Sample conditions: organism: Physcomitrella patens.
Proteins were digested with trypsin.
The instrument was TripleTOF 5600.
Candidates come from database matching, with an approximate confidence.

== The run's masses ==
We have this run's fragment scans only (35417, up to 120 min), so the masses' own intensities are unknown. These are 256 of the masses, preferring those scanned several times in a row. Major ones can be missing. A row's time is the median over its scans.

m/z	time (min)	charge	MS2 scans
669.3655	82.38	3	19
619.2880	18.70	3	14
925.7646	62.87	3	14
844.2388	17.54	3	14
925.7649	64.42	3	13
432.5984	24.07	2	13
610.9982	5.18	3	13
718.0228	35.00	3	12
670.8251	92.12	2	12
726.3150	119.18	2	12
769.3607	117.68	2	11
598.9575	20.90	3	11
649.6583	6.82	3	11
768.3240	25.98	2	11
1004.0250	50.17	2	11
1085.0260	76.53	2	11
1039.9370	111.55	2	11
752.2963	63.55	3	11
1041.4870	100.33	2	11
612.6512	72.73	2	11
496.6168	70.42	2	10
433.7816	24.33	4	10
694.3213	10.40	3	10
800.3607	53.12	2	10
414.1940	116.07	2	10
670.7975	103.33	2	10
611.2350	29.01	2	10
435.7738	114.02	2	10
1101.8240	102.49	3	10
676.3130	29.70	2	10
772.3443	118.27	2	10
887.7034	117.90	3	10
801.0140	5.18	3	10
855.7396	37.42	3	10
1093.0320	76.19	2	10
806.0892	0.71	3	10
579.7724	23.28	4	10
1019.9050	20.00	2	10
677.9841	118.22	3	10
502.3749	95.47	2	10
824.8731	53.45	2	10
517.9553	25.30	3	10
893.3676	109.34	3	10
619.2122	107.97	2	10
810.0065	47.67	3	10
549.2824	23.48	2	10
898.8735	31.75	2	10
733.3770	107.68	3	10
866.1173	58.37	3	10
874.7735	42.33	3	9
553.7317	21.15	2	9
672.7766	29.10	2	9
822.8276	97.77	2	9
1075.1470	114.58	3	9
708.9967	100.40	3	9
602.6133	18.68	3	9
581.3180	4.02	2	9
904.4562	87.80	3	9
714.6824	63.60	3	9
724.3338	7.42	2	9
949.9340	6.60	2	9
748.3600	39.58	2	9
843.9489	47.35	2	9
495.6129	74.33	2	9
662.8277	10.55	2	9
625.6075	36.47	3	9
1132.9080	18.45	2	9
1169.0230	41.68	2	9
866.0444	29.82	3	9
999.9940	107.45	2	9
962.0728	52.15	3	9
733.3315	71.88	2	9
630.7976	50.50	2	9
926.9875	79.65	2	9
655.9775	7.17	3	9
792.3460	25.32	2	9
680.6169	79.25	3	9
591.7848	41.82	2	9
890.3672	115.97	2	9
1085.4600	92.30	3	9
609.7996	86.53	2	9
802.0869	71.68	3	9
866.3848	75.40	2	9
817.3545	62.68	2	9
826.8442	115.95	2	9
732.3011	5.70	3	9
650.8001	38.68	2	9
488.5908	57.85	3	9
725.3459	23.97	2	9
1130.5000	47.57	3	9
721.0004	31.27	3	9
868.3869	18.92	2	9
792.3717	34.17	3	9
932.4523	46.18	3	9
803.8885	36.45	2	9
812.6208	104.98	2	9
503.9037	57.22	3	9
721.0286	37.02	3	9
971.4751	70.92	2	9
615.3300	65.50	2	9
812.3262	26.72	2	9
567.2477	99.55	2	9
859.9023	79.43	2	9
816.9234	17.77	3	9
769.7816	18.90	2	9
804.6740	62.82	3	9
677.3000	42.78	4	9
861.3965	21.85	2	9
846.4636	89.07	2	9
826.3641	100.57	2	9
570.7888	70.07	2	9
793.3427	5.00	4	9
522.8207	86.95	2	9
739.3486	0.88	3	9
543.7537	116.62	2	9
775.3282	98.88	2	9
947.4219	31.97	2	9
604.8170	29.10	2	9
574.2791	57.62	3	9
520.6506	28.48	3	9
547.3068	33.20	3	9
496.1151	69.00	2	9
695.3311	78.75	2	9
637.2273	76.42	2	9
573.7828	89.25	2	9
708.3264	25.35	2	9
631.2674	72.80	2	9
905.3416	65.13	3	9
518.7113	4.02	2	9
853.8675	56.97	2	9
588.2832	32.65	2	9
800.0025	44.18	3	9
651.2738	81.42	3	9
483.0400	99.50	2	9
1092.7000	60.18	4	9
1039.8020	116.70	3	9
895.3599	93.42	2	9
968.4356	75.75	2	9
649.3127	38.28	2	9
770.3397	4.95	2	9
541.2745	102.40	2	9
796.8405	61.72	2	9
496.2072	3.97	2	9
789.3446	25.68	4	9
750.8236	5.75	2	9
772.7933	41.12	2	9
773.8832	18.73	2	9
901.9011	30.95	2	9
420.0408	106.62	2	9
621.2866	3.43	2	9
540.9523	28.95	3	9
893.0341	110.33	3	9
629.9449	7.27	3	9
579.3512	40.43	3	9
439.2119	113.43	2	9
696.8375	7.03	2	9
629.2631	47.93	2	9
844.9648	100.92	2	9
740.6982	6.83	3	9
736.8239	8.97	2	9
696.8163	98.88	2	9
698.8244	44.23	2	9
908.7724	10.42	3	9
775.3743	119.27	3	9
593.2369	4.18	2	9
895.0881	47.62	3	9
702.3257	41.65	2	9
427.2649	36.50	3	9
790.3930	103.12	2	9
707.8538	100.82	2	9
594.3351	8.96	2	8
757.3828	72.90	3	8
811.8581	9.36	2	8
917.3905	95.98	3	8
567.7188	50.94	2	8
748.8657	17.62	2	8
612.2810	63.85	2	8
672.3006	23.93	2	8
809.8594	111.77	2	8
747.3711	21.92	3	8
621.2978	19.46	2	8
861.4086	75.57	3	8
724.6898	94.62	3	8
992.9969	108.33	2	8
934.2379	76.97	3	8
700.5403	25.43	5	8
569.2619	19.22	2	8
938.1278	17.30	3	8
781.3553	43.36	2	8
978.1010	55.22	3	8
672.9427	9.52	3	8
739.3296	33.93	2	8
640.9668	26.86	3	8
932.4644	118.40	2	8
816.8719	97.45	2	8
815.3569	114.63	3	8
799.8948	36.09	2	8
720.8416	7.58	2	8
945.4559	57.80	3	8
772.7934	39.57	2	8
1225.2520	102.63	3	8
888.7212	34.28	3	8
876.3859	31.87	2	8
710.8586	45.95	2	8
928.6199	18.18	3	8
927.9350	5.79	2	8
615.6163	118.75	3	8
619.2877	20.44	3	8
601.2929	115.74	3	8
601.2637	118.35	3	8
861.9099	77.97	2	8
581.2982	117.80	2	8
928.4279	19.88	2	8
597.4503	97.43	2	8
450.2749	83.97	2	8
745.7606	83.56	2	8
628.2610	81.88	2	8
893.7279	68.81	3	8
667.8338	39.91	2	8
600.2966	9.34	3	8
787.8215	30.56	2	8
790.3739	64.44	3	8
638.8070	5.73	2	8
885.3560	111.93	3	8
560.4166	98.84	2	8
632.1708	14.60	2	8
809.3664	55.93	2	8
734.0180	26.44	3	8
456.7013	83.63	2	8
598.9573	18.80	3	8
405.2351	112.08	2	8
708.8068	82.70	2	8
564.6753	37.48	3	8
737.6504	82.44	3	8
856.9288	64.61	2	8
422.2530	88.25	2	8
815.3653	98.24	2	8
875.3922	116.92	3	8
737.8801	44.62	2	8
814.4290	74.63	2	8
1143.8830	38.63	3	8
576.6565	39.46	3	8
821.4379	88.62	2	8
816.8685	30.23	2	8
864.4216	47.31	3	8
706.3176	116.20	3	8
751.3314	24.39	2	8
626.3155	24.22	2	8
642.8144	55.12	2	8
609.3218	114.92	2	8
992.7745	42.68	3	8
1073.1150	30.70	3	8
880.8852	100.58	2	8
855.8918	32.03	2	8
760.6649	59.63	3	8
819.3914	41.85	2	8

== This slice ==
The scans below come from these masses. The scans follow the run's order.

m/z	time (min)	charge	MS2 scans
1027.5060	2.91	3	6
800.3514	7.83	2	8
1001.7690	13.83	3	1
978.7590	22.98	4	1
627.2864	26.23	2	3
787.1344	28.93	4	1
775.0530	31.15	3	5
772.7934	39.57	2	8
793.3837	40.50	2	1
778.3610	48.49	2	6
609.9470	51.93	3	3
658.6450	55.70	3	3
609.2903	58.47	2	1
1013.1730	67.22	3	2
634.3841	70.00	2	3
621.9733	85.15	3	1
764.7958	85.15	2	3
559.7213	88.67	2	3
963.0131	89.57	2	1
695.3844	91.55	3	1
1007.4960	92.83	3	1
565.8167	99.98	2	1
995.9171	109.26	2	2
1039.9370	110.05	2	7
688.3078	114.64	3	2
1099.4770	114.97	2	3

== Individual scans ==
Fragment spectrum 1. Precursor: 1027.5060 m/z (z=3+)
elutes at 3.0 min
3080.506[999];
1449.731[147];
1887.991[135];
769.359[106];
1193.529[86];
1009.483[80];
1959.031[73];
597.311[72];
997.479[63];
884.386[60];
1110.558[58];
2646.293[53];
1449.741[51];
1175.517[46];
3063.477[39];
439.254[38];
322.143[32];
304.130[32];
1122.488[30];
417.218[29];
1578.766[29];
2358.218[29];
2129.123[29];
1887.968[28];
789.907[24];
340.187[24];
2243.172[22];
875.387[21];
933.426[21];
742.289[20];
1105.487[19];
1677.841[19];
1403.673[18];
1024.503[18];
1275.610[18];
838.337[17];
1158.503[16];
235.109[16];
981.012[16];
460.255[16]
Possible peptides:
#1 YASIC(cam)QDNGLAPIVEPEILLDGDHGIDR	high, 99%
Assignments:
3080.506 → precursor
1449.731 → y13
1887.991 → y17
769.359 → y7
1193.529 → b11
1959.031 → y18
597.311 → y5
997.479 → y9
884.386 → y8
1110.558 → y10
2646.293 → y24
1175.517 → b11-18
439.254 → internal-PIVE
322.143 → b3
304.130 → b3-18
1122.488 → b10
417.218 → b4-18
1578.766 → y14
2358.218 → y22
2129.123 → y20
789.907 → y14(2+)
340.187 → internal-PEI
2243.172 → y21
1677.841 → y15
1403.673 → b13
838.337 → b7
235.109 → b2
460.255 → y4

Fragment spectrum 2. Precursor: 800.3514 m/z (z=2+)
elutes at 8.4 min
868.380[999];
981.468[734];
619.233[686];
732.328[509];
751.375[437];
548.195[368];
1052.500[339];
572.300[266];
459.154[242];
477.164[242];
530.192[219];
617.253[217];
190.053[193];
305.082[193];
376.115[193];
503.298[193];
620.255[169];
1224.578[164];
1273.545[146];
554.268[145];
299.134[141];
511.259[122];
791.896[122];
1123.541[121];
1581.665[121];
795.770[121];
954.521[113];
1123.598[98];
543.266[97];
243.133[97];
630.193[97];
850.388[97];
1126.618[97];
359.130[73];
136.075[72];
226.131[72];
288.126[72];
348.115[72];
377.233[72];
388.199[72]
Possible peptides:
#1 (ac)-M(ox)DATAALPTS(ph)PSATK	low, 40%
#2 (ac)-M(ox)DATAALPTSPSAT(ph)K	very low, 30%
#3 (ac)-M(ox)DATAALPTSPS(ph)ATK	very low, 25%
Assignments for the leading candidate:
868.380 → y8
981.468 → y9
619.233 → b6
732.328 → b7
751.375 → precursor-98(2+)
548.195 → b5
1052.500 → y10
572.300 → y6-98
459.154 → b4-18
477.164 → b4
530.192 → b5-18
190.053 → b1
305.082 → b2
376.115 → b3
1224.578 → y12
1123.541 → y11
954.521 → y10-98
1126.618 → y12-98

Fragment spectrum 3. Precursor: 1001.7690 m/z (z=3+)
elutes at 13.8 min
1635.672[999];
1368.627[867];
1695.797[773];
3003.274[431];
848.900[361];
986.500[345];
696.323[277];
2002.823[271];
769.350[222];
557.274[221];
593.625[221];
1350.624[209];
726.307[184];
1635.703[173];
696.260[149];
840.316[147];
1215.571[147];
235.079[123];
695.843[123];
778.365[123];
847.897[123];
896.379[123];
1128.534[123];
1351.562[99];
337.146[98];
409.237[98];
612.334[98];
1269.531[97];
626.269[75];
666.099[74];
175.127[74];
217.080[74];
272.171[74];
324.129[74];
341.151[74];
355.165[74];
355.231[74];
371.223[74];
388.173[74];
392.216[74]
Possible peptides:
#1 WGTGPPADNGTASGVPSGPASGNQGSDQT(ph)PR	low, 55%
#2 something else	low, 45%
Assignments:
1635.672 → y16
1368.627 → b15
3003.274 → precursor
769.350 → y16-98(2+)
1350.624 → b15-18
726.307 → y14(2+)
696.260 → y5
840.316 → y7
896.379 → b9
1351.562 → b15-17
1269.531 → b14
272.171 → y2

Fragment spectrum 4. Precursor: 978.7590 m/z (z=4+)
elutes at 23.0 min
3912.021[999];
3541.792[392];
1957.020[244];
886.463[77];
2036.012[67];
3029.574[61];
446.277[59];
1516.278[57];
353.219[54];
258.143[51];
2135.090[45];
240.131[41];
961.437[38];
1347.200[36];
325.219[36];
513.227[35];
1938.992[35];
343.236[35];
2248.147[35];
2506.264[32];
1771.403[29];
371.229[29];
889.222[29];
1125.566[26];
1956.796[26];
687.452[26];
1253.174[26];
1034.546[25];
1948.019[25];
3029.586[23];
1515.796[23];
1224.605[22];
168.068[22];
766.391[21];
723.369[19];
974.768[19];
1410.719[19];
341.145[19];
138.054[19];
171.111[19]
Possible peptides:
#1 VASLPENTAPLQWGSILVFDNEVREGEGTDSKLIAR	fairly high, 90%
Assignments:
3912.021 → precursor
3541.792 → y32
2036.012 → y18
3029.574 → y27
353.219 → b4-18
258.143 → b3
2135.090 → y19
240.131 → b3-18
513.227 → internal-PENTA
343.236 → a4
2248.147 → y20
1771.403 → y32(2+)
371.229 → b4
687.452 → y6
1253.174 → y23(2+)
341.145 → internal-PEN
171.111 → b2

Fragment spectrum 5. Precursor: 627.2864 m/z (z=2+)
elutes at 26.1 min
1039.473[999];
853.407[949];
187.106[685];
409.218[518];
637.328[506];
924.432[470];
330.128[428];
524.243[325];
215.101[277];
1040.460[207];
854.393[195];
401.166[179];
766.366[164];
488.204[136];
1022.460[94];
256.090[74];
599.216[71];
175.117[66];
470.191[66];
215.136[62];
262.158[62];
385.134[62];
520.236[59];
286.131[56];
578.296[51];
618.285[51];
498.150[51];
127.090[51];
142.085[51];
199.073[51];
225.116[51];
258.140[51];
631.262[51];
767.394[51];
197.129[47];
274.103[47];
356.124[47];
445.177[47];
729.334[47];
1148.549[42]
Possible peptides:
#1 DVDASELDFSR	high, 99%
Assignments:
1039.473 → y9
853.407 → y7
187.106 → a2
409.218 → y3
637.328 → y5
924.432 → y8
330.128 → b3
524.243 → y4
215.101 → b2
401.166 → b4
766.366 → y6
488.204 → b5
1022.460 → y9-17
256.090 → internal-DAS-18
175.117 → y1
470.191 → b5-18
520.236 → y9(2+)
618.285 → precursor-18(2+)
274.103 → internal-DAS

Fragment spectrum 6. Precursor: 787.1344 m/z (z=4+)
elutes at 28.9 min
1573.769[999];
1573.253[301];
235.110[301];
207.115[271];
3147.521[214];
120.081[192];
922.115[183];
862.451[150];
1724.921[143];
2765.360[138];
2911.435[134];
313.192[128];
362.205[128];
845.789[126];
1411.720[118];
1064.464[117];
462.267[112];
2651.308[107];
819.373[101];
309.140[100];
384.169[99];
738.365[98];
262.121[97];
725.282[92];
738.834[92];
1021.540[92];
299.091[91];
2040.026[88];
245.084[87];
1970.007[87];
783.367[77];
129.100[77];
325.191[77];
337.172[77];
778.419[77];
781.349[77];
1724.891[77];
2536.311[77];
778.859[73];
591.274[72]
Possible peptides:
#1 SFFNDNGPVQAGSTPSKPLERPIDNDSQK	fairly high, 90%
Assignments:
1573.253 → precursor(2+)
235.110 → b2
207.115 → a2
120.081 → F immonium
922.115 → y26(3+)
862.451 → y15(2+)
2911.435 → y27
362.205 → y3
1411.720 → y12
2651.308 → b25-18
819.373 → y7
725.282 → b6
2040.026 → y19
591.274 → y5

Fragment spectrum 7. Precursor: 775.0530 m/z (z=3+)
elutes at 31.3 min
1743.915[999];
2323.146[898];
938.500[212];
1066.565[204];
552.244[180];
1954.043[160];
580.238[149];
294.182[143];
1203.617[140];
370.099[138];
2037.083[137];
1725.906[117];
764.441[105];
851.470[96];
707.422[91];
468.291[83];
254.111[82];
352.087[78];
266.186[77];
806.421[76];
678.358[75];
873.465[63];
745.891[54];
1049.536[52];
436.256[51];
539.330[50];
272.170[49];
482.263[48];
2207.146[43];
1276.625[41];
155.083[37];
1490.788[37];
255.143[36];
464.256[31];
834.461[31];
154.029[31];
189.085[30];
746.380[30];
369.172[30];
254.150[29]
Possible peptides:
#1 STT(ph)PIPGVSSLHQSSGPAAPVPR	fairly high, 85%
#2 S(ph)TTPIPGVSSLHQSSGPAAPVPR	very low, 10%
Assignments for the leading candidate:
1743.915 → y18
2323.146 → precursor
938.500 → y10
1066.565 → y11
552.244 → a5
1954.043 → y20
580.238 → b5
294.182 → internal-PVP
1203.617 → y12
370.099 → b3
2037.083 → y21-98
1725.906 → y18-18
764.441 → y8
851.470 → y9
707.422 → y7
468.291 → y4
352.087 → b3-18
745.891 → y15(2+)
1049.536 → y11-17
436.256 → internal-PAAPV
539.330 → y5
272.170 → y2
482.263 → b5-98
1490.788 → y15
255.143 → y2-17
189.085 → b2
369.172 → b4-98
254.150 → internal-PGV

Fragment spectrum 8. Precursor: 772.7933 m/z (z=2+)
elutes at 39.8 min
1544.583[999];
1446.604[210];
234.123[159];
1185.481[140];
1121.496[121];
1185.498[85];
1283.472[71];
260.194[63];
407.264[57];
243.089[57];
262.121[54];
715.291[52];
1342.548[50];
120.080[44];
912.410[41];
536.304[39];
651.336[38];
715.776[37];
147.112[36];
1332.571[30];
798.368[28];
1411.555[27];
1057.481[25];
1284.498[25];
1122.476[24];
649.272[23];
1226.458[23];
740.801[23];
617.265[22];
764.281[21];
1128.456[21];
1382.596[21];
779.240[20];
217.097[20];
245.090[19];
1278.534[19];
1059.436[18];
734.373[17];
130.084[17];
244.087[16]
Possible peptides:
#1 NFGS(ph)M(ox)NM(ox)DEFLK	high, 99%
Assignments:
1544.583 → precursor
234.123 → a2
1185.498 → y10-98
1283.472 → y10
260.194 → y2
407.264 → y3
262.121 → b2
120.080 → F immonium
912.410 → y7
536.304 → y4
651.336 → y5
715.776 → y11(2+)
147.112 → y1
1332.571 → y11-98
798.368 → y6
1226.458 → y9
764.281 → precursor-17(2+)
1128.456 → y9-98
245.090 → b2-17
1059.436 → y8
734.373 → y6-64
130.084 → y1-17

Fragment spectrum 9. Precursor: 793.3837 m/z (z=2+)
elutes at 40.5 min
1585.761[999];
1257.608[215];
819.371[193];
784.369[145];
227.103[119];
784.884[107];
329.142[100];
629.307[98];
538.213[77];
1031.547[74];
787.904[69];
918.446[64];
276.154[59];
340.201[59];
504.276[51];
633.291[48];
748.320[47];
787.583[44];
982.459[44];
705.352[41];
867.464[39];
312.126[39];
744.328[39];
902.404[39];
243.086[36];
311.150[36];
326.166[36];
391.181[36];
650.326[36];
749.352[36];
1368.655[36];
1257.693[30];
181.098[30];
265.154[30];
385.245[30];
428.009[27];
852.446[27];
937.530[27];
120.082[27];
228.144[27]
Possible peptides:
#1 QAEPELVADELDEK	fairly high, 90%
Assignments:
1585.761 → precursor
1257.608 → y11
819.371 → y7
784.369 → precursor-18(2+)
784.884 → precursor-17(2+)
329.142 → b3
629.307 → y11(2+)
538.213 → b5-17
918.446 → y8
276.154 → y2
504.276 → y4
748.320 → y6
391.181 → y3
650.326 → b6-18
1368.655 → y12-18

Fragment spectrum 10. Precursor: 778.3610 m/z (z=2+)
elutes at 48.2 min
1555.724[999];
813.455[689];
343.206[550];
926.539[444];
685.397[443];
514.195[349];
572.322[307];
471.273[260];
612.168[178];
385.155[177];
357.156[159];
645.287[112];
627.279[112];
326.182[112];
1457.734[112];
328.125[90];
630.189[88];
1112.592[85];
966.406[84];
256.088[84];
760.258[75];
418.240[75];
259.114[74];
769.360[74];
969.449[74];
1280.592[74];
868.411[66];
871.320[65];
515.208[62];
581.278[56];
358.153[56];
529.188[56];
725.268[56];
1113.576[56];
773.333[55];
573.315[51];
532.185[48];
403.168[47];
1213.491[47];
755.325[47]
Possible peptides:
#1 EFS(ph)GEIQLTQPAR	high, 99%
Assignments:
813.455 → y7
343.206 → y3
926.539 → y8
685.397 → y6
572.322 → y5
471.273 → y4
612.168 → b5-18
645.287 → b6-98
326.182 → y3-17
630.189 → b5
1112.592 → y10
966.406 → b8-18
769.360 → precursor-18(2+)
871.320 → b7
725.268 → b6-18
773.333 → b7-98
403.168 → b4-98
1213.491 → b10

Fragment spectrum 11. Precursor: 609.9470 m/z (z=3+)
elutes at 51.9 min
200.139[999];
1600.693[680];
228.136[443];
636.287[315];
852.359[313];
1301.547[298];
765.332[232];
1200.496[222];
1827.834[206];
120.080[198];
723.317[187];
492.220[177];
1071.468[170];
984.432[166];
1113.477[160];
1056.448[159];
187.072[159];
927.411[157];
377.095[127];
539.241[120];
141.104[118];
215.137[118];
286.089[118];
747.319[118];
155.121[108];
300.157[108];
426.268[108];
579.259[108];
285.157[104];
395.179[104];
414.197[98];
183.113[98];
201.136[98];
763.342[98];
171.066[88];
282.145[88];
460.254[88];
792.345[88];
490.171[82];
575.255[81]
Possible peptides:
#1 NIGEITSGGFSPC(gsh)LK	fairly high, 85%
#2 something else	very low, 15%
Assignments:
200.139 → a2
1600.693 → y13
228.136 → b2
852.359 → y5
1301.547 → y10
765.332 → y4
1200.496 → y9
1827.834 → precursor
120.080 → F immonium
1113.477 → y8
1056.448 → y7
187.072 → internal-GE
215.137 → internal-IT
747.319 → y4-18
300.157 → internal-IGE
285.157 → b3
414.197 → b4
763.342 → y12-18(2+)
282.145 → internal-IGE-18
792.345 → y13-17(2+)

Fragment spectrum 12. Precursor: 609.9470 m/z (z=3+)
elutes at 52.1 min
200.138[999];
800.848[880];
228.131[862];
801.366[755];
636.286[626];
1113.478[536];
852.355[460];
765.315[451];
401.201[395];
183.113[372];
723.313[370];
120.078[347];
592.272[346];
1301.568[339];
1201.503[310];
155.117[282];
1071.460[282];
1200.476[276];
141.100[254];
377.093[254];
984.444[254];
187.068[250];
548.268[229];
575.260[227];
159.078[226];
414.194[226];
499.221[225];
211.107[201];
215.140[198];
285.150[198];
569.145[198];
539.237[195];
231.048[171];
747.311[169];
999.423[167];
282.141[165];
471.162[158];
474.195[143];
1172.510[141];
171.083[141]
The same precursor as scan 11 and at about the same time. The peaks in common include that scan's b2, b3, b4, y4, y5, y8, y9 and y10.
Possible peptides:
#1 NIGEITSGGFSPC(gsh)LK	fairly high, 85%
#2 something else	very low, 15%
Assignments:
200.138 → a2
800.848 → y13(2+)
228.131 → b2
1113.478 → y8
852.355 → y5
765.315 → y4
401.201 → internal-GEIT
120.078 → F immonium
1301.568 → y10
1200.476 → y9
414.194 → b4
211.107 → b2-17
285.150 → b3
747.311 → y4-18
999.423 → y6

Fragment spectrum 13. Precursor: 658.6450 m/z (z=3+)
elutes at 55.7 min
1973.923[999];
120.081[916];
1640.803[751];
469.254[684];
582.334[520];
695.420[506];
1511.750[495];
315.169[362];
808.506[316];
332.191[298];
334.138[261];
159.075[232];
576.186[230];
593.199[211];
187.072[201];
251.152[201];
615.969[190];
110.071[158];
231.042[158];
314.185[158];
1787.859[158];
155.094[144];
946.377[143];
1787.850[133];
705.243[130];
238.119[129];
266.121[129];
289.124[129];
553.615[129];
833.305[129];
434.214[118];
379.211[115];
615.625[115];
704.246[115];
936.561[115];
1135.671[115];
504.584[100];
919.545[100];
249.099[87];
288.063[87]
Possible peptides:
#1 DAFPC(gsh)AQQLLIHQGK	fairly high, 85%
#2 something else	very low, 15%
Assignments:
1973.923 → precursor
120.081 → F immonium
1640.803 → y12
469.254 → y4
582.334 → y5
695.420 → y6
315.169 → y3-17
808.506 → y7
332.191 → y3
334.138 → b3
159.075 → a2
187.072 → b2
251.152 → internal-IH
110.071 → H immonium
314.185 → y3-18
1787.859 → y13
946.377 → internal-PC(gsh)AQQL
379.211 → internal-IHQ
936.561 → y8
1135.671 → y10
919.545 → y8-17

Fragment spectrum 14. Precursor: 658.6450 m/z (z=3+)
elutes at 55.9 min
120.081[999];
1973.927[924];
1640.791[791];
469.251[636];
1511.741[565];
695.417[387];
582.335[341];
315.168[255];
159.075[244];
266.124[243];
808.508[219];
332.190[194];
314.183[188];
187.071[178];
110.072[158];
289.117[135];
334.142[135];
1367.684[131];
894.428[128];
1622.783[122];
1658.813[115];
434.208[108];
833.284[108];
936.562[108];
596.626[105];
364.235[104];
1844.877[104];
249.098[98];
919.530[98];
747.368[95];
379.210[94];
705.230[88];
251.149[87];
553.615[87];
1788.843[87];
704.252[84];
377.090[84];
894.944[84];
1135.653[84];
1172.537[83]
The same precursor as scan 13 and at about the same time. Shared peaks include scan 13's y3, y4, y5, y6, y7, y8, y10 and y12.
Possible peptides:
#1 DAFPC(gsh)AQQLLIHQGK	fairly high, 85%
#2 something else	very low, 15%
Assignments:
120.081 → F immonium
1973.927 → precursor
1640.791 → y12
469.251 → y4
695.417 → y6
582.335 → y5
315.168 → y3-17
159.075 → a2
266.124 → internal-HQ
808.508 → y7
332.190 → y3
314.183 → y3-18
187.071 → b2
110.072 → H immonium
334.142 → b3
894.428 → y13(2+)
833.284 → internal-PC(gsh)AQQ
936.562 → y8
596.626 → y13(3+)
364.235 → internal-LIH
919.530 → y8-17
379.210 → internal-IHQ
705.230 → internal-PC(gsh)AQ
251.149 → internal-IH
1135.653 → y10

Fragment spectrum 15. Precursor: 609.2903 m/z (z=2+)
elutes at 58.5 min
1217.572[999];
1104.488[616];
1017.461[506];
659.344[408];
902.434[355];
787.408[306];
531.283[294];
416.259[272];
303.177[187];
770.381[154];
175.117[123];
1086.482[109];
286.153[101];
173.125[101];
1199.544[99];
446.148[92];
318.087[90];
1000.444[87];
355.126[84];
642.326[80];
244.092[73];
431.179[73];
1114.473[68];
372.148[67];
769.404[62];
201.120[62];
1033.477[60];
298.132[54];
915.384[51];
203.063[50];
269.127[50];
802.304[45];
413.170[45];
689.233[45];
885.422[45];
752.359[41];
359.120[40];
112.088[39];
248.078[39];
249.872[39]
Possible peptides:
#1 ISDDQQDIQR	high, 99%
Assignments:
1217.572 → precursor
1104.488 → y9
1017.461 → y8
659.344 → y5
902.434 → y7
787.408 → y6
531.283 → y4
416.259 → y3
303.177 → y2
770.381 → y6-17
175.117 → y1
1086.482 → y9-18
286.153 → y2-17
446.148 → internal-SDDQ
1000.444 → y8-17
642.326 → y5-17
244.092 → internal-DQ
431.179 → b4
372.148 → internal-DQQ
769.404 → y6-18
201.120 → b2
413.170 → b4-18
885.422 → y7-17
359.120 → internal-DDQ
112.088 → R-17 immonium

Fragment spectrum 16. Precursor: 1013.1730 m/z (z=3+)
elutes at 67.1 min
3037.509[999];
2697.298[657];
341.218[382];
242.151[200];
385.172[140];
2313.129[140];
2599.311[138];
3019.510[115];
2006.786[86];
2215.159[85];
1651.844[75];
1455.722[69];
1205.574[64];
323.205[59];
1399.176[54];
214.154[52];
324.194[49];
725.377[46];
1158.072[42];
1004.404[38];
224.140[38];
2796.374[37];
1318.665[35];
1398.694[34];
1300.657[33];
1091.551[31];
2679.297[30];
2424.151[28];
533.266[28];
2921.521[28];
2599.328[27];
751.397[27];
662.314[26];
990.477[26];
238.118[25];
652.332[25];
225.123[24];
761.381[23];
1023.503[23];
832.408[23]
Possible peptides:
#1 QLVPSAEPVAVQS(ph)PVHLNTSAAVESAEAR	high, 99%
Assignments:
3037.509 → precursor
2697.298 → y26
341.218 → b3
242.151 → b2
385.172 → internal-PSAE
2313.129 → y22
2599.311 → y26-98
2215.159 → y22-98
1651.844 → y16
1455.722 → y14
1205.574 → y12
323.205 → b3-18
214.154 → a2
324.194 → b3-17
725.377 → b7
224.140 → b2-18
2796.374 → y27
1318.665 → y13
1398.694 → y27(2+)
1300.657 → y13-18
1091.551 → y11
2679.297 → y26-18
2424.151 → y23-18
533.266 → y5
662.314 → y6
990.477 → y10
225.123 → b2-17
761.381 → y7
1023.503 → y19(2+)
832.408 → y8

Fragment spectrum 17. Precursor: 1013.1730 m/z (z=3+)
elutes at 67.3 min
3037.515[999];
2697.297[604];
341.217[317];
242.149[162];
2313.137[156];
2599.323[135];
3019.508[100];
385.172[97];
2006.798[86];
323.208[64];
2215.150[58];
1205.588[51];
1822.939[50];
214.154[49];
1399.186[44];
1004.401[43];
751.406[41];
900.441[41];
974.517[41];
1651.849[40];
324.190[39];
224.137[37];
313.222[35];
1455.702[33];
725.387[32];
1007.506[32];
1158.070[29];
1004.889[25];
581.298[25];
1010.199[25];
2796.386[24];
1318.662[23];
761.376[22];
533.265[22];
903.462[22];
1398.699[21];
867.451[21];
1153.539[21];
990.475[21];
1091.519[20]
Same precursor as scan 16 and at about the same time. Shared peaks include that scan's y12, y13, y14, y16, y22, y26, y27 and y27(2+).
Possible peptides:
#1 QLVPSAEPVAVQS(ph)PVHLNTSAAVESAEAR	fairly high, 90%
Assignments:
3037.515 → precursor
2697.297 → y26
341.217 → b3
242.149 → b2
2313.137 → y22
2599.323 → y26-98
385.172 → internal-PSAE
323.208 → b3-18
2215.150 → y22-98
1205.588 → y12
214.154 → a2
974.517 → b10-18
1651.849 → y16
324.190 → b3-17
224.137 → b2-18
313.222 → a3
1455.702 → y14
725.387 → b7
1007.506 → precursor-17(3+)
581.298 → internal-PSAEPV
2796.386 → y27
1318.662 → y13
761.376 → y7
533.265 → y5
903.462 → y9
1398.699 → y27(2+)
990.475 → y10
1091.519 → y11

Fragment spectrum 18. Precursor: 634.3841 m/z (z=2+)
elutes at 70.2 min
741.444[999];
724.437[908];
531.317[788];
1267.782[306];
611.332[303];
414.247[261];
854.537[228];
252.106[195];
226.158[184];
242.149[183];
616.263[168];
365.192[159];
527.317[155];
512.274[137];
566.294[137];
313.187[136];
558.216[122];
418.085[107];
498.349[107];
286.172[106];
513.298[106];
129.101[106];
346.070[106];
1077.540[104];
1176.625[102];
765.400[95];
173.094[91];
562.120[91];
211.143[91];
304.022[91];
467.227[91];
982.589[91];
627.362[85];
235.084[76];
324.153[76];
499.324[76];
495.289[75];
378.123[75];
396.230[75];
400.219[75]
Possible peptides:
#1 TAIQIPIPKSSL	fairly high, 90%
Assignments:
741.444 → y7
724.437 → y7-17
531.317 → y5
854.537 → y8
242.149 → internal-IQ
527.317 → b5
313.187 → internal-AIQ
286.172 → b3
513.298 → y5-18
173.094 → b2
211.143 → internal-IP
982.589 → y9
627.362 → y6-17
499.324 → a5
396.230 → b4-18
400.219 → internal-PKSS
Likely interfering peptide: NHLFVPGPTNVPEPILR (3+), giving b2 252.106, b3 365.192, b5 611.332, b7 765.400, b10 1077.540

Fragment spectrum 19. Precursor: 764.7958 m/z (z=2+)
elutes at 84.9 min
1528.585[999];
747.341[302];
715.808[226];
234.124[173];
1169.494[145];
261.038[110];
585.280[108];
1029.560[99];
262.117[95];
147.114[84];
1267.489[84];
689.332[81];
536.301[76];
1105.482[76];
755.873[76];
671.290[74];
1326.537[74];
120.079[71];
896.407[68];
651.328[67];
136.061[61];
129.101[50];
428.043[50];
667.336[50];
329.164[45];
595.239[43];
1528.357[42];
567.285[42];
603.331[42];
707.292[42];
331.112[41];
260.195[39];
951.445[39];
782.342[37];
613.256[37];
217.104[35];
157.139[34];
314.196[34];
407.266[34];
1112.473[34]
Compared with scan 8, the neutral mass is about 16.00 Da lighter. The peaks in common include that scan's b2, y1, y2, y3, y4 and y5. Shifted by that mass: scan 8's y7 to 896.407, y10 to 1267.489.
Possible peptides:
#1 NFGS(ph)M(ox)NMDEFLK	fairly high, 95%
#2 NFGS(ph)MNM(ox)DEFLK	very low, 5%
Assignments for the leading candidate:
715.808 → precursor-98(2+)
234.124 → a2
1169.494 → y10-98
262.117 → b2
147.114 → y1
1267.489 → y10
536.301 → y4
120.079 → F immonium
896.407 → y7
651.328 → y5
129.101 → y1-18
260.195 → y2
407.266 → y3
1112.473 → y9-98

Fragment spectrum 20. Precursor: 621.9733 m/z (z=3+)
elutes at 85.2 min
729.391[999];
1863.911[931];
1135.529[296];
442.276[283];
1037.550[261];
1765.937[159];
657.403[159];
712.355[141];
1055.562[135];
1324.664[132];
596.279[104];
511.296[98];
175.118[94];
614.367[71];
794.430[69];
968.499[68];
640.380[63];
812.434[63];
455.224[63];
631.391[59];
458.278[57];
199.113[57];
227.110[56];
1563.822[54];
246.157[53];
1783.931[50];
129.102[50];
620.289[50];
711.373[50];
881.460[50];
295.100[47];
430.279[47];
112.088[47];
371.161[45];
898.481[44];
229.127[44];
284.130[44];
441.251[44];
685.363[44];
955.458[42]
Possible peptides:
#1 RSTLVGDPEGSRS(ph)PVAR	fairly high, 95%
#2 RSTLVGDPEGS(ph)RSPVAR	very low, 5%
Assignments for the leading candidate:
729.391 → b7
1863.911 → precursor
1135.529 → y10
442.276 → y4
1037.550 → y10-98
712.355 → b7-17
1324.664 → b13-98
511.296 → y5-98
175.118 → y1
614.367 → b6
455.224 → y8(2+)
458.278 → b4
227.110 → b2-17
246.157 → y2
711.373 → b7-18
430.279 → a4
112.088 → R-17 immonium
229.127 → y2-17
441.251 → b4-17

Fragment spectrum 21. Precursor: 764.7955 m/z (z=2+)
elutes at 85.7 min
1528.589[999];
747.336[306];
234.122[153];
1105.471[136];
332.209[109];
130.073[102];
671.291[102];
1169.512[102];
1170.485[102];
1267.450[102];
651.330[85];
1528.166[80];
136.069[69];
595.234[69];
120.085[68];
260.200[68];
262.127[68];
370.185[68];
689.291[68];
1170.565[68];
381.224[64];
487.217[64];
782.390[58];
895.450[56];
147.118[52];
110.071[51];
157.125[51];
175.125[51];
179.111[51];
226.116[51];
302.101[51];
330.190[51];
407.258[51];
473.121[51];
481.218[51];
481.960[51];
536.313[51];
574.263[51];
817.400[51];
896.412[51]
Same precursor as scan 19. Recurring here: that scan's y2, y3, y4, y5 and y7.
Possible peptides:
#1 NFGS(ph)M(ox)NMDEFLK	fairly high, 95%
Assignments:
234.122 → a2
1169.512 → y10-98
1267.450 → y10
651.330 → y5
260.200 → y2
782.390 → y6
407.258 → y3
536.313 → y4
896.412 → y7

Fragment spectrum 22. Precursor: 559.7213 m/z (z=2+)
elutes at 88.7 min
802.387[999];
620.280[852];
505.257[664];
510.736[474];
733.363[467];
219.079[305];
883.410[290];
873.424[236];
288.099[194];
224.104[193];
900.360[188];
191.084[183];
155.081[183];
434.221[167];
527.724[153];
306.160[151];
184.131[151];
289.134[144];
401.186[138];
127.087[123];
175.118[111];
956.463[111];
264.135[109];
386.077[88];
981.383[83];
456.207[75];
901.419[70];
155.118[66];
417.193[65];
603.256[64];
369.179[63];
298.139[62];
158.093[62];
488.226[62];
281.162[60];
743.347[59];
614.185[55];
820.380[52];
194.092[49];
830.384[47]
Possible peptides:
#1 M(ox)AS(ph)IDAQMR	high, 99%
Assignments:
802.387 → y7-98
620.280 → y5
505.257 → y4
510.736 → precursor-98(2+)
733.363 → y6
219.079 → b2
873.424 → y8-98
288.099 → b3-98
900.360 → y7
191.084 → a2
155.081 → b2-64
434.221 → y3
527.724 → precursor-64(2+)
306.160 → y2
289.134 → y2-17
401.186 → b4-98
175.118 → y1
386.077 → b3
417.193 → y3-17
603.256 → y5-17
158.093 → y1-17
488.226 → y4-17
614.185 → b5

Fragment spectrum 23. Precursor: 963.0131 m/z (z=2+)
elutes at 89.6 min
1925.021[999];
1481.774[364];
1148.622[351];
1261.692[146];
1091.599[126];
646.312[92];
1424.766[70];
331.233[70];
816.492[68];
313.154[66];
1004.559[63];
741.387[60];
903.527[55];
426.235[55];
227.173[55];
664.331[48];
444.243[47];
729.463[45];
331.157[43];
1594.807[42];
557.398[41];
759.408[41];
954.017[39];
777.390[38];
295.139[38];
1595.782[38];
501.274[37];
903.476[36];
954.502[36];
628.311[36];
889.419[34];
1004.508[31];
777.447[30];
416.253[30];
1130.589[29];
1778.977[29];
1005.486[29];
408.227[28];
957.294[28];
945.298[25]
Possible peptides:
#1 GATTIGYLGSTSSGDLLAIK	high, 99%
Assignments:
1925.021 → precursor
1481.774 → y15
1148.622 → y12
1261.692 → y13
1091.599 → y11
646.312 → b7-18
1424.766 → y14
331.233 → y3
816.492 → y8
313.154 → b4-18
1004.559 → y10
741.387 → y15(2+)
903.527 → y9
426.235 → b5-18
664.331 → b7
444.243 → b5
729.463 → y7
331.157 → b4
1594.807 → b17
557.398 → y5
759.408 → b8-18
954.017 → precursor-18(2+)
501.274 → b6
954.502 → precursor-17(2+)
1004.508 → b11-18
416.253 → a5
1130.589 → y12-18
1778.977 → y18-18

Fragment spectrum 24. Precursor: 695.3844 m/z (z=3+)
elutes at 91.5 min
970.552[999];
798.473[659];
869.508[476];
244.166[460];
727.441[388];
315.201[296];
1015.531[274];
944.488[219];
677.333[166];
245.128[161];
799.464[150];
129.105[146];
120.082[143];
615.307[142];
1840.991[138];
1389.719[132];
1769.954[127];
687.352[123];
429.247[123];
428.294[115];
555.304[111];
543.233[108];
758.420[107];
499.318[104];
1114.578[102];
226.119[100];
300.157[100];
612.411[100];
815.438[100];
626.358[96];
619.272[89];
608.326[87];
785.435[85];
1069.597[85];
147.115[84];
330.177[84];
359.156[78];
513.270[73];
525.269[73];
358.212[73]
Possible peptides:
#1 SNKPFIAGEAVTAADLALAPK	high, 99%
Assignments:
970.552 → y10
798.473 → y8
869.508 → y9
244.166 → y2
727.441 → y7
315.201 → y3
1015.531 → b10
944.488 → b9
245.128 → internal-PF
120.082 → F immonium
1840.991 → b19
1769.954 → b18
429.247 → internal-PFIA
428.294 → y4
758.420 → b7
499.318 → y5
1114.578 → b11
300.157 → internal-EAV
612.411 → y6
815.438 → b8
626.358 → y13-18(2+)
608.326 → b12(2+)
147.115 → y1
330.177 → b3
359.156 → internal-TAAD
358.212 → internal-PFI

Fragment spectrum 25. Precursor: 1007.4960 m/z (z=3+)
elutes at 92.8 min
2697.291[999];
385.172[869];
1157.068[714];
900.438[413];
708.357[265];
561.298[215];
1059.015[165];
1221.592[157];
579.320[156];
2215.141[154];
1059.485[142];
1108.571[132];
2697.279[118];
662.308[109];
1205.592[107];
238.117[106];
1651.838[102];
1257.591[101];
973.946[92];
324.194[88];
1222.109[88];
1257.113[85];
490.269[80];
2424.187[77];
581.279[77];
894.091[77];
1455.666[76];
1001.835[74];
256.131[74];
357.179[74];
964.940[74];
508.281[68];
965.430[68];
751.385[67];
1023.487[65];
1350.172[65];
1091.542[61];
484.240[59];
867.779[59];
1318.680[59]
Against scan 16, the neutral mass is about 17.03 Da lighter. The peaks in common include that scan's y6, y11, y12, y13, y16, y19(2+) and y26. Moved by the same mass: that scan's b3 to 324.194, b7 to 708.357.
Possible peptides:
#1 (pyro)-QLVPSAEPVAVQS(ph)PVHLNTSAAVESAEAR	fairly high, 90%
Assignments:
2697.291 → y26
385.172 → internal-PSAE
1157.068 → y22(2+)
708.357 → b7
561.298 → b6-18
1059.015 → y20(2+)
1221.592 → y23(2+)
579.320 → b6
2215.141 → y22-98
662.308 → y6
1205.592 → y12
1651.838 → y16
973.946 → y18(2+)
324.194 → b3
1257.113 → y24(2+)
490.269 → b5-18
2424.187 → y23-18
1001.835 → precursor-17(3+)
256.131 → internal-PSA
964.940 → y18-18(2+)
508.281 → b5
965.430 → y18-17(2+)
1023.487 → y19(2+)
1091.542 → y11
1318.680 → y13

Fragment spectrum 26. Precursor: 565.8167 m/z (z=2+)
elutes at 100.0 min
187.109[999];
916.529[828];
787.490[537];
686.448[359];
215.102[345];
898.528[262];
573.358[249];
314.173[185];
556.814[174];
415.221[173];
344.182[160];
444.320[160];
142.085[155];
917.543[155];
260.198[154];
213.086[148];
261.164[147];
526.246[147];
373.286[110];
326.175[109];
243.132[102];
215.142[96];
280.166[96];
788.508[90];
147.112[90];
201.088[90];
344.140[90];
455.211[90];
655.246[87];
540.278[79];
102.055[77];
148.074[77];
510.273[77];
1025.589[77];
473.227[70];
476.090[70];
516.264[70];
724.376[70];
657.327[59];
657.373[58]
Possible peptides:
#1 DVETIEALLK	high, 99%
Assignments:
187.109 → a2
916.529 → y8
787.490 → y7
686.448 → y6
215.102 → b2
898.528 → y8-18
573.358 → y5
314.173 → internal-IEA
556.814 → precursor-18(2+)
344.182 → internal-ETI
444.320 → y4
260.198 → y2
373.286 → y3
243.132 → internal-IE
147.112 → y1
201.088 → internal-EA
344.140 → b3
102.055 → E immonium

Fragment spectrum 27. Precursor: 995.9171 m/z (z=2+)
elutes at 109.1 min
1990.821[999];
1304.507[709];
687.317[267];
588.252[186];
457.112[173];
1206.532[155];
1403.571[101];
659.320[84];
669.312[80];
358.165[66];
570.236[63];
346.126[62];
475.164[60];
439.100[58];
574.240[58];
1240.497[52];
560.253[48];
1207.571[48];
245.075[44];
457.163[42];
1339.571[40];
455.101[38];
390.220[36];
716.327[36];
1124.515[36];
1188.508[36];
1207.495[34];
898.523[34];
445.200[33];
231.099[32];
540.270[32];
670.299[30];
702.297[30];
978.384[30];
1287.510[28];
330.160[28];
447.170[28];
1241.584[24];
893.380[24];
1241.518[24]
Possible peptides:
#1 TEDEIVPSM(ox)DTQESS(ph)VK	low, 40%
#2 TEDEIVPSM(ox)DTQES(ph)SVK	very low, 35%
#3 TEDEIVPSM(ox)DT(ph)QESSVK	very low, 10%
#4 something else	very low, 15%
Assignments for the leading candidate:
1990.821 → precursor
1304.507 → y11
687.317 → b6
588.252 → b5
1206.532 → y11-98
1403.571 → y12
659.320 → a6
669.312 → b6-18
570.236 → b5-18
346.126 → b3
475.164 → b4
560.253 → a5
245.075 → internal-ED
457.163 → b4-18
1339.571 → y12-64
231.099 → b2
702.297 → y12(2+)
447.170 → a4

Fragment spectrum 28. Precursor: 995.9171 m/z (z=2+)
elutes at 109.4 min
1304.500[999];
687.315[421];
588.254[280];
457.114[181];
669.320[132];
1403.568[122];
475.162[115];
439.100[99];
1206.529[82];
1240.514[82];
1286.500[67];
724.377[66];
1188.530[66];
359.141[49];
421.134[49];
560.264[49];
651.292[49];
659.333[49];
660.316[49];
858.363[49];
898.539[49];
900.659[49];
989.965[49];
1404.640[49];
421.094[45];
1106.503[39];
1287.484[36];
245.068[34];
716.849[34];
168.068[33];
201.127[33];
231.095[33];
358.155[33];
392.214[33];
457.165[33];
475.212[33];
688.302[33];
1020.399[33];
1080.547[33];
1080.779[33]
Possible peptides:
#1 TEDEIVPSM(ox)DTQESS(ph)VK	low, 40%
#2 TEDEIVPSM(ox)DTQES(ph)SVK	low, 40%
#3 TEDEIVPSM(ox)DT(ph)QESSVK	very low, 5%
#4 something else	very low, 15%
Assignments for the leading candidate:
1304.500 → y11
687.315 → b6
588.254 → b5
669.320 → b6-18
1403.568 → y12
475.162 → b4
1206.529 → y11-98
1286.500 → y11-18
659.333 → y6-98
858.363 → y7
1287.484 → y11-17
231.095 → b2

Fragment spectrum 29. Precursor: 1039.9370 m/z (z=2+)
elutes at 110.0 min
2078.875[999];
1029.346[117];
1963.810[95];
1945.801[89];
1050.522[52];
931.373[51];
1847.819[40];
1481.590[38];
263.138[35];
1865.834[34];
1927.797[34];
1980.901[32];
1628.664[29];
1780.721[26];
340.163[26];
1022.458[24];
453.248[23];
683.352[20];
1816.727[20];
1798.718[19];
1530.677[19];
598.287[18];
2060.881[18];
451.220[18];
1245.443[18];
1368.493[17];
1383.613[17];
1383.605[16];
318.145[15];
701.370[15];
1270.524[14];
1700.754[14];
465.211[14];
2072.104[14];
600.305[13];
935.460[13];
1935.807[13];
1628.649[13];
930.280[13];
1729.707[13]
Possible peptides:
#1 S(ph)YSNM(ox)HNVPNQLFTSFP	medium, 65%
#2 SYS(ph)NM(ox)HNVPNQLFTSFP	very low, 35%
Assignments for the leading candidate:
2078.875 → precursor
1029.346 → b8
1963.810 → b16
1945.801 → b16-18
1050.522 → y9
931.373 → b8-98
1481.590 → b12
263.138 → y2
1865.834 → b16-98
340.163 → internal-PNQ
453.248 → internal-PNQL
1816.727 → b15
1798.718 → b15-18
1530.677 → b13-98
598.287 → y5
451.220 → y4
1368.493 → b11
1383.613 → b12-98
1270.524 → b11-98
935.460 → y8-18
1935.807 → a16
1628.649 → b13
930.280 → b7
1729.707 → b14

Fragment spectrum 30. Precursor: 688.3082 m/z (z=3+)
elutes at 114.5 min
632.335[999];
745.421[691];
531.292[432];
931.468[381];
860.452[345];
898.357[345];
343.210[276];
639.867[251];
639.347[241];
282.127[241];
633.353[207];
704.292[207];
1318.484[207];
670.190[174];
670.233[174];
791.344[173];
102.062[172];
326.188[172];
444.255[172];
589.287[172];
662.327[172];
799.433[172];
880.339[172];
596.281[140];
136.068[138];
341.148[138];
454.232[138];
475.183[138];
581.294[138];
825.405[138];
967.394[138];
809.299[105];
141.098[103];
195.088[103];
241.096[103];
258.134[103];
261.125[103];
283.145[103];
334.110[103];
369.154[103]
Possible peptides:
#1 RDS(ph)LSTSASM(ox)ADLTSTPAR	low, 50%
#2 RDSLS(ph)TSASM(ox)ADLTSTPAR	very low, 25%
#3 RDSLST(ph)SASM(ox)ADLTSTPAR	very low, 10%
#4 RDSLSTS(ph)ASM(ox)ADLTSTPAR	very low, 10%
Assignments for the leading candidate:
632.335 → y6
745.421 → y7
531.292 → y5
931.468 → y9
860.452 → y8
898.357 → b8
343.210 → y3
1318.484 → b12
326.188 → y3-17
444.255 → y4
662.327 → y13(2+)
880.339 → b8-18
454.232 → b4-98
967.394 → b9-18

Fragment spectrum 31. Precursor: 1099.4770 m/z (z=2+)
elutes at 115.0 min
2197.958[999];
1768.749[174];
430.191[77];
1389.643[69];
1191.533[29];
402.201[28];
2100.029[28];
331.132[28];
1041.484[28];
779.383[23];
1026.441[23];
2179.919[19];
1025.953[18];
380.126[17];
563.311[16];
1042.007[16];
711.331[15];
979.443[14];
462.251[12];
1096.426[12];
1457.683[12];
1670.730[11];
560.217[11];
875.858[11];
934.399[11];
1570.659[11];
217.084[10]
Possible peptides:
#1 SENVPTT(ph)PTPDAESETSKVE	fairly high, 95%
Assignments:
1768.749 → y16
430.191 → b4
1389.643 → y13
1191.533 → y11
402.201 → a4
779.383 → y7
1025.953 → b19(2+)
563.311 → y5
711.331 → b7-98
979.443 → y9
462.251 → y4
875.858 → y16-18(2+)
934.399 → y17(2+)
1570.659 → y14
217.084 → b2

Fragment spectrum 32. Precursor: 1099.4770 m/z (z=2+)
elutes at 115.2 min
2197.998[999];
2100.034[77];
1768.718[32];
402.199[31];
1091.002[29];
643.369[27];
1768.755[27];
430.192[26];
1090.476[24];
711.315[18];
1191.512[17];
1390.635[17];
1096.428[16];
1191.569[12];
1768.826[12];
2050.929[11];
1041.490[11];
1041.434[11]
Possible peptides:
#1 SENVPTT(ph)PTPDAESETSKVE	very low, 15%
#2 SENVPTTPTPDAESETS(ph)KVE	very low, 10%
#3 SENVPTTPTPDAES(ph)ETSKVE	very low, 10%
#4 SENVPTTPT(ph)PDAESETSKVE	very low, 10%
#5 something else	low, 55%
Assignments for the leading candidate:
402.199 → a4
1768.755 → y16
430.192 → b4
1090.476 → precursor-18(2+)

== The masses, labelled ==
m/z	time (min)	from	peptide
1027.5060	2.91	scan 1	YASIC(cam)QDNGLAPIVEPEILLDGDHGIDR
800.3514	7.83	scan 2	(ac)-M(ox)DATAALPTS(ph)PSATK (site uncertain)
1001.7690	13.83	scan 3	WGTGPPADNGTASGVPSGPASGNQGSDQT(ph)PR (uncertain)
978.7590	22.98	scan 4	VASLPENTAPLQWGSILVFDNEVREGEGTDSKLIAR
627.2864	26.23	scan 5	DVDASELDFSR
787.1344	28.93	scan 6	SFFNDNGPVQAGSTPSKPLERPIDNDSQK
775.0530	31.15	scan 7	STT(ph)PIPGVSSLHQSSGPAAPVPR (site uncertain)
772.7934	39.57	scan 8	NFGS(ph)M(ox)NM(ox)DEFLK
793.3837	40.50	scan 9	QAEPELVADELDEK
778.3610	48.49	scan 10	EFS(ph)GEIQLTQPAR
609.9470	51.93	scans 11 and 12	NIGEITSGGFSPC(gsh)LK
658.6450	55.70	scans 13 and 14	DAFPC(gsh)AQQLLIHQGK
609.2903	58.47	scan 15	ISDDQQDIQR
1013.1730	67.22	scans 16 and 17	QLVPSAEPVAVQS(ph)PVHLNTSAAVESAEAR
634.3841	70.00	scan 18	TAIQIPIPKSSL
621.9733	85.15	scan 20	RSTLVGDPEGSRS(ph)PVAR (site uncertain)
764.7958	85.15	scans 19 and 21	NFGS(ph)M(ox)NMDEFLK
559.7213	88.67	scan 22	M(ox)AS(ph)IDAQMR
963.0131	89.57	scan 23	GATTIGYLGSTSSGDLLAIK
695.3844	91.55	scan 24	SNKPFIAGEAVTAADLALAPK
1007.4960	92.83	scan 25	(pyro)-QLVPSAEPVAVQS(ph)PVHLNTSAAVESAEAR
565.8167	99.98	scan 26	DVETIEALLK
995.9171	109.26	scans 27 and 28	TEDEIVPSM(ox)DTQESS(ph)VK (site uncertain)
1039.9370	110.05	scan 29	S(ph)YSNM(ox)HNVPNQLFTSFP (site uncertain)
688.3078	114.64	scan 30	RDS(ph)LSTSASM(ox)ADLTSTPAR (site uncertain)
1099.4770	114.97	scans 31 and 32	SENVPTT(ph)PTPDAESETSKVE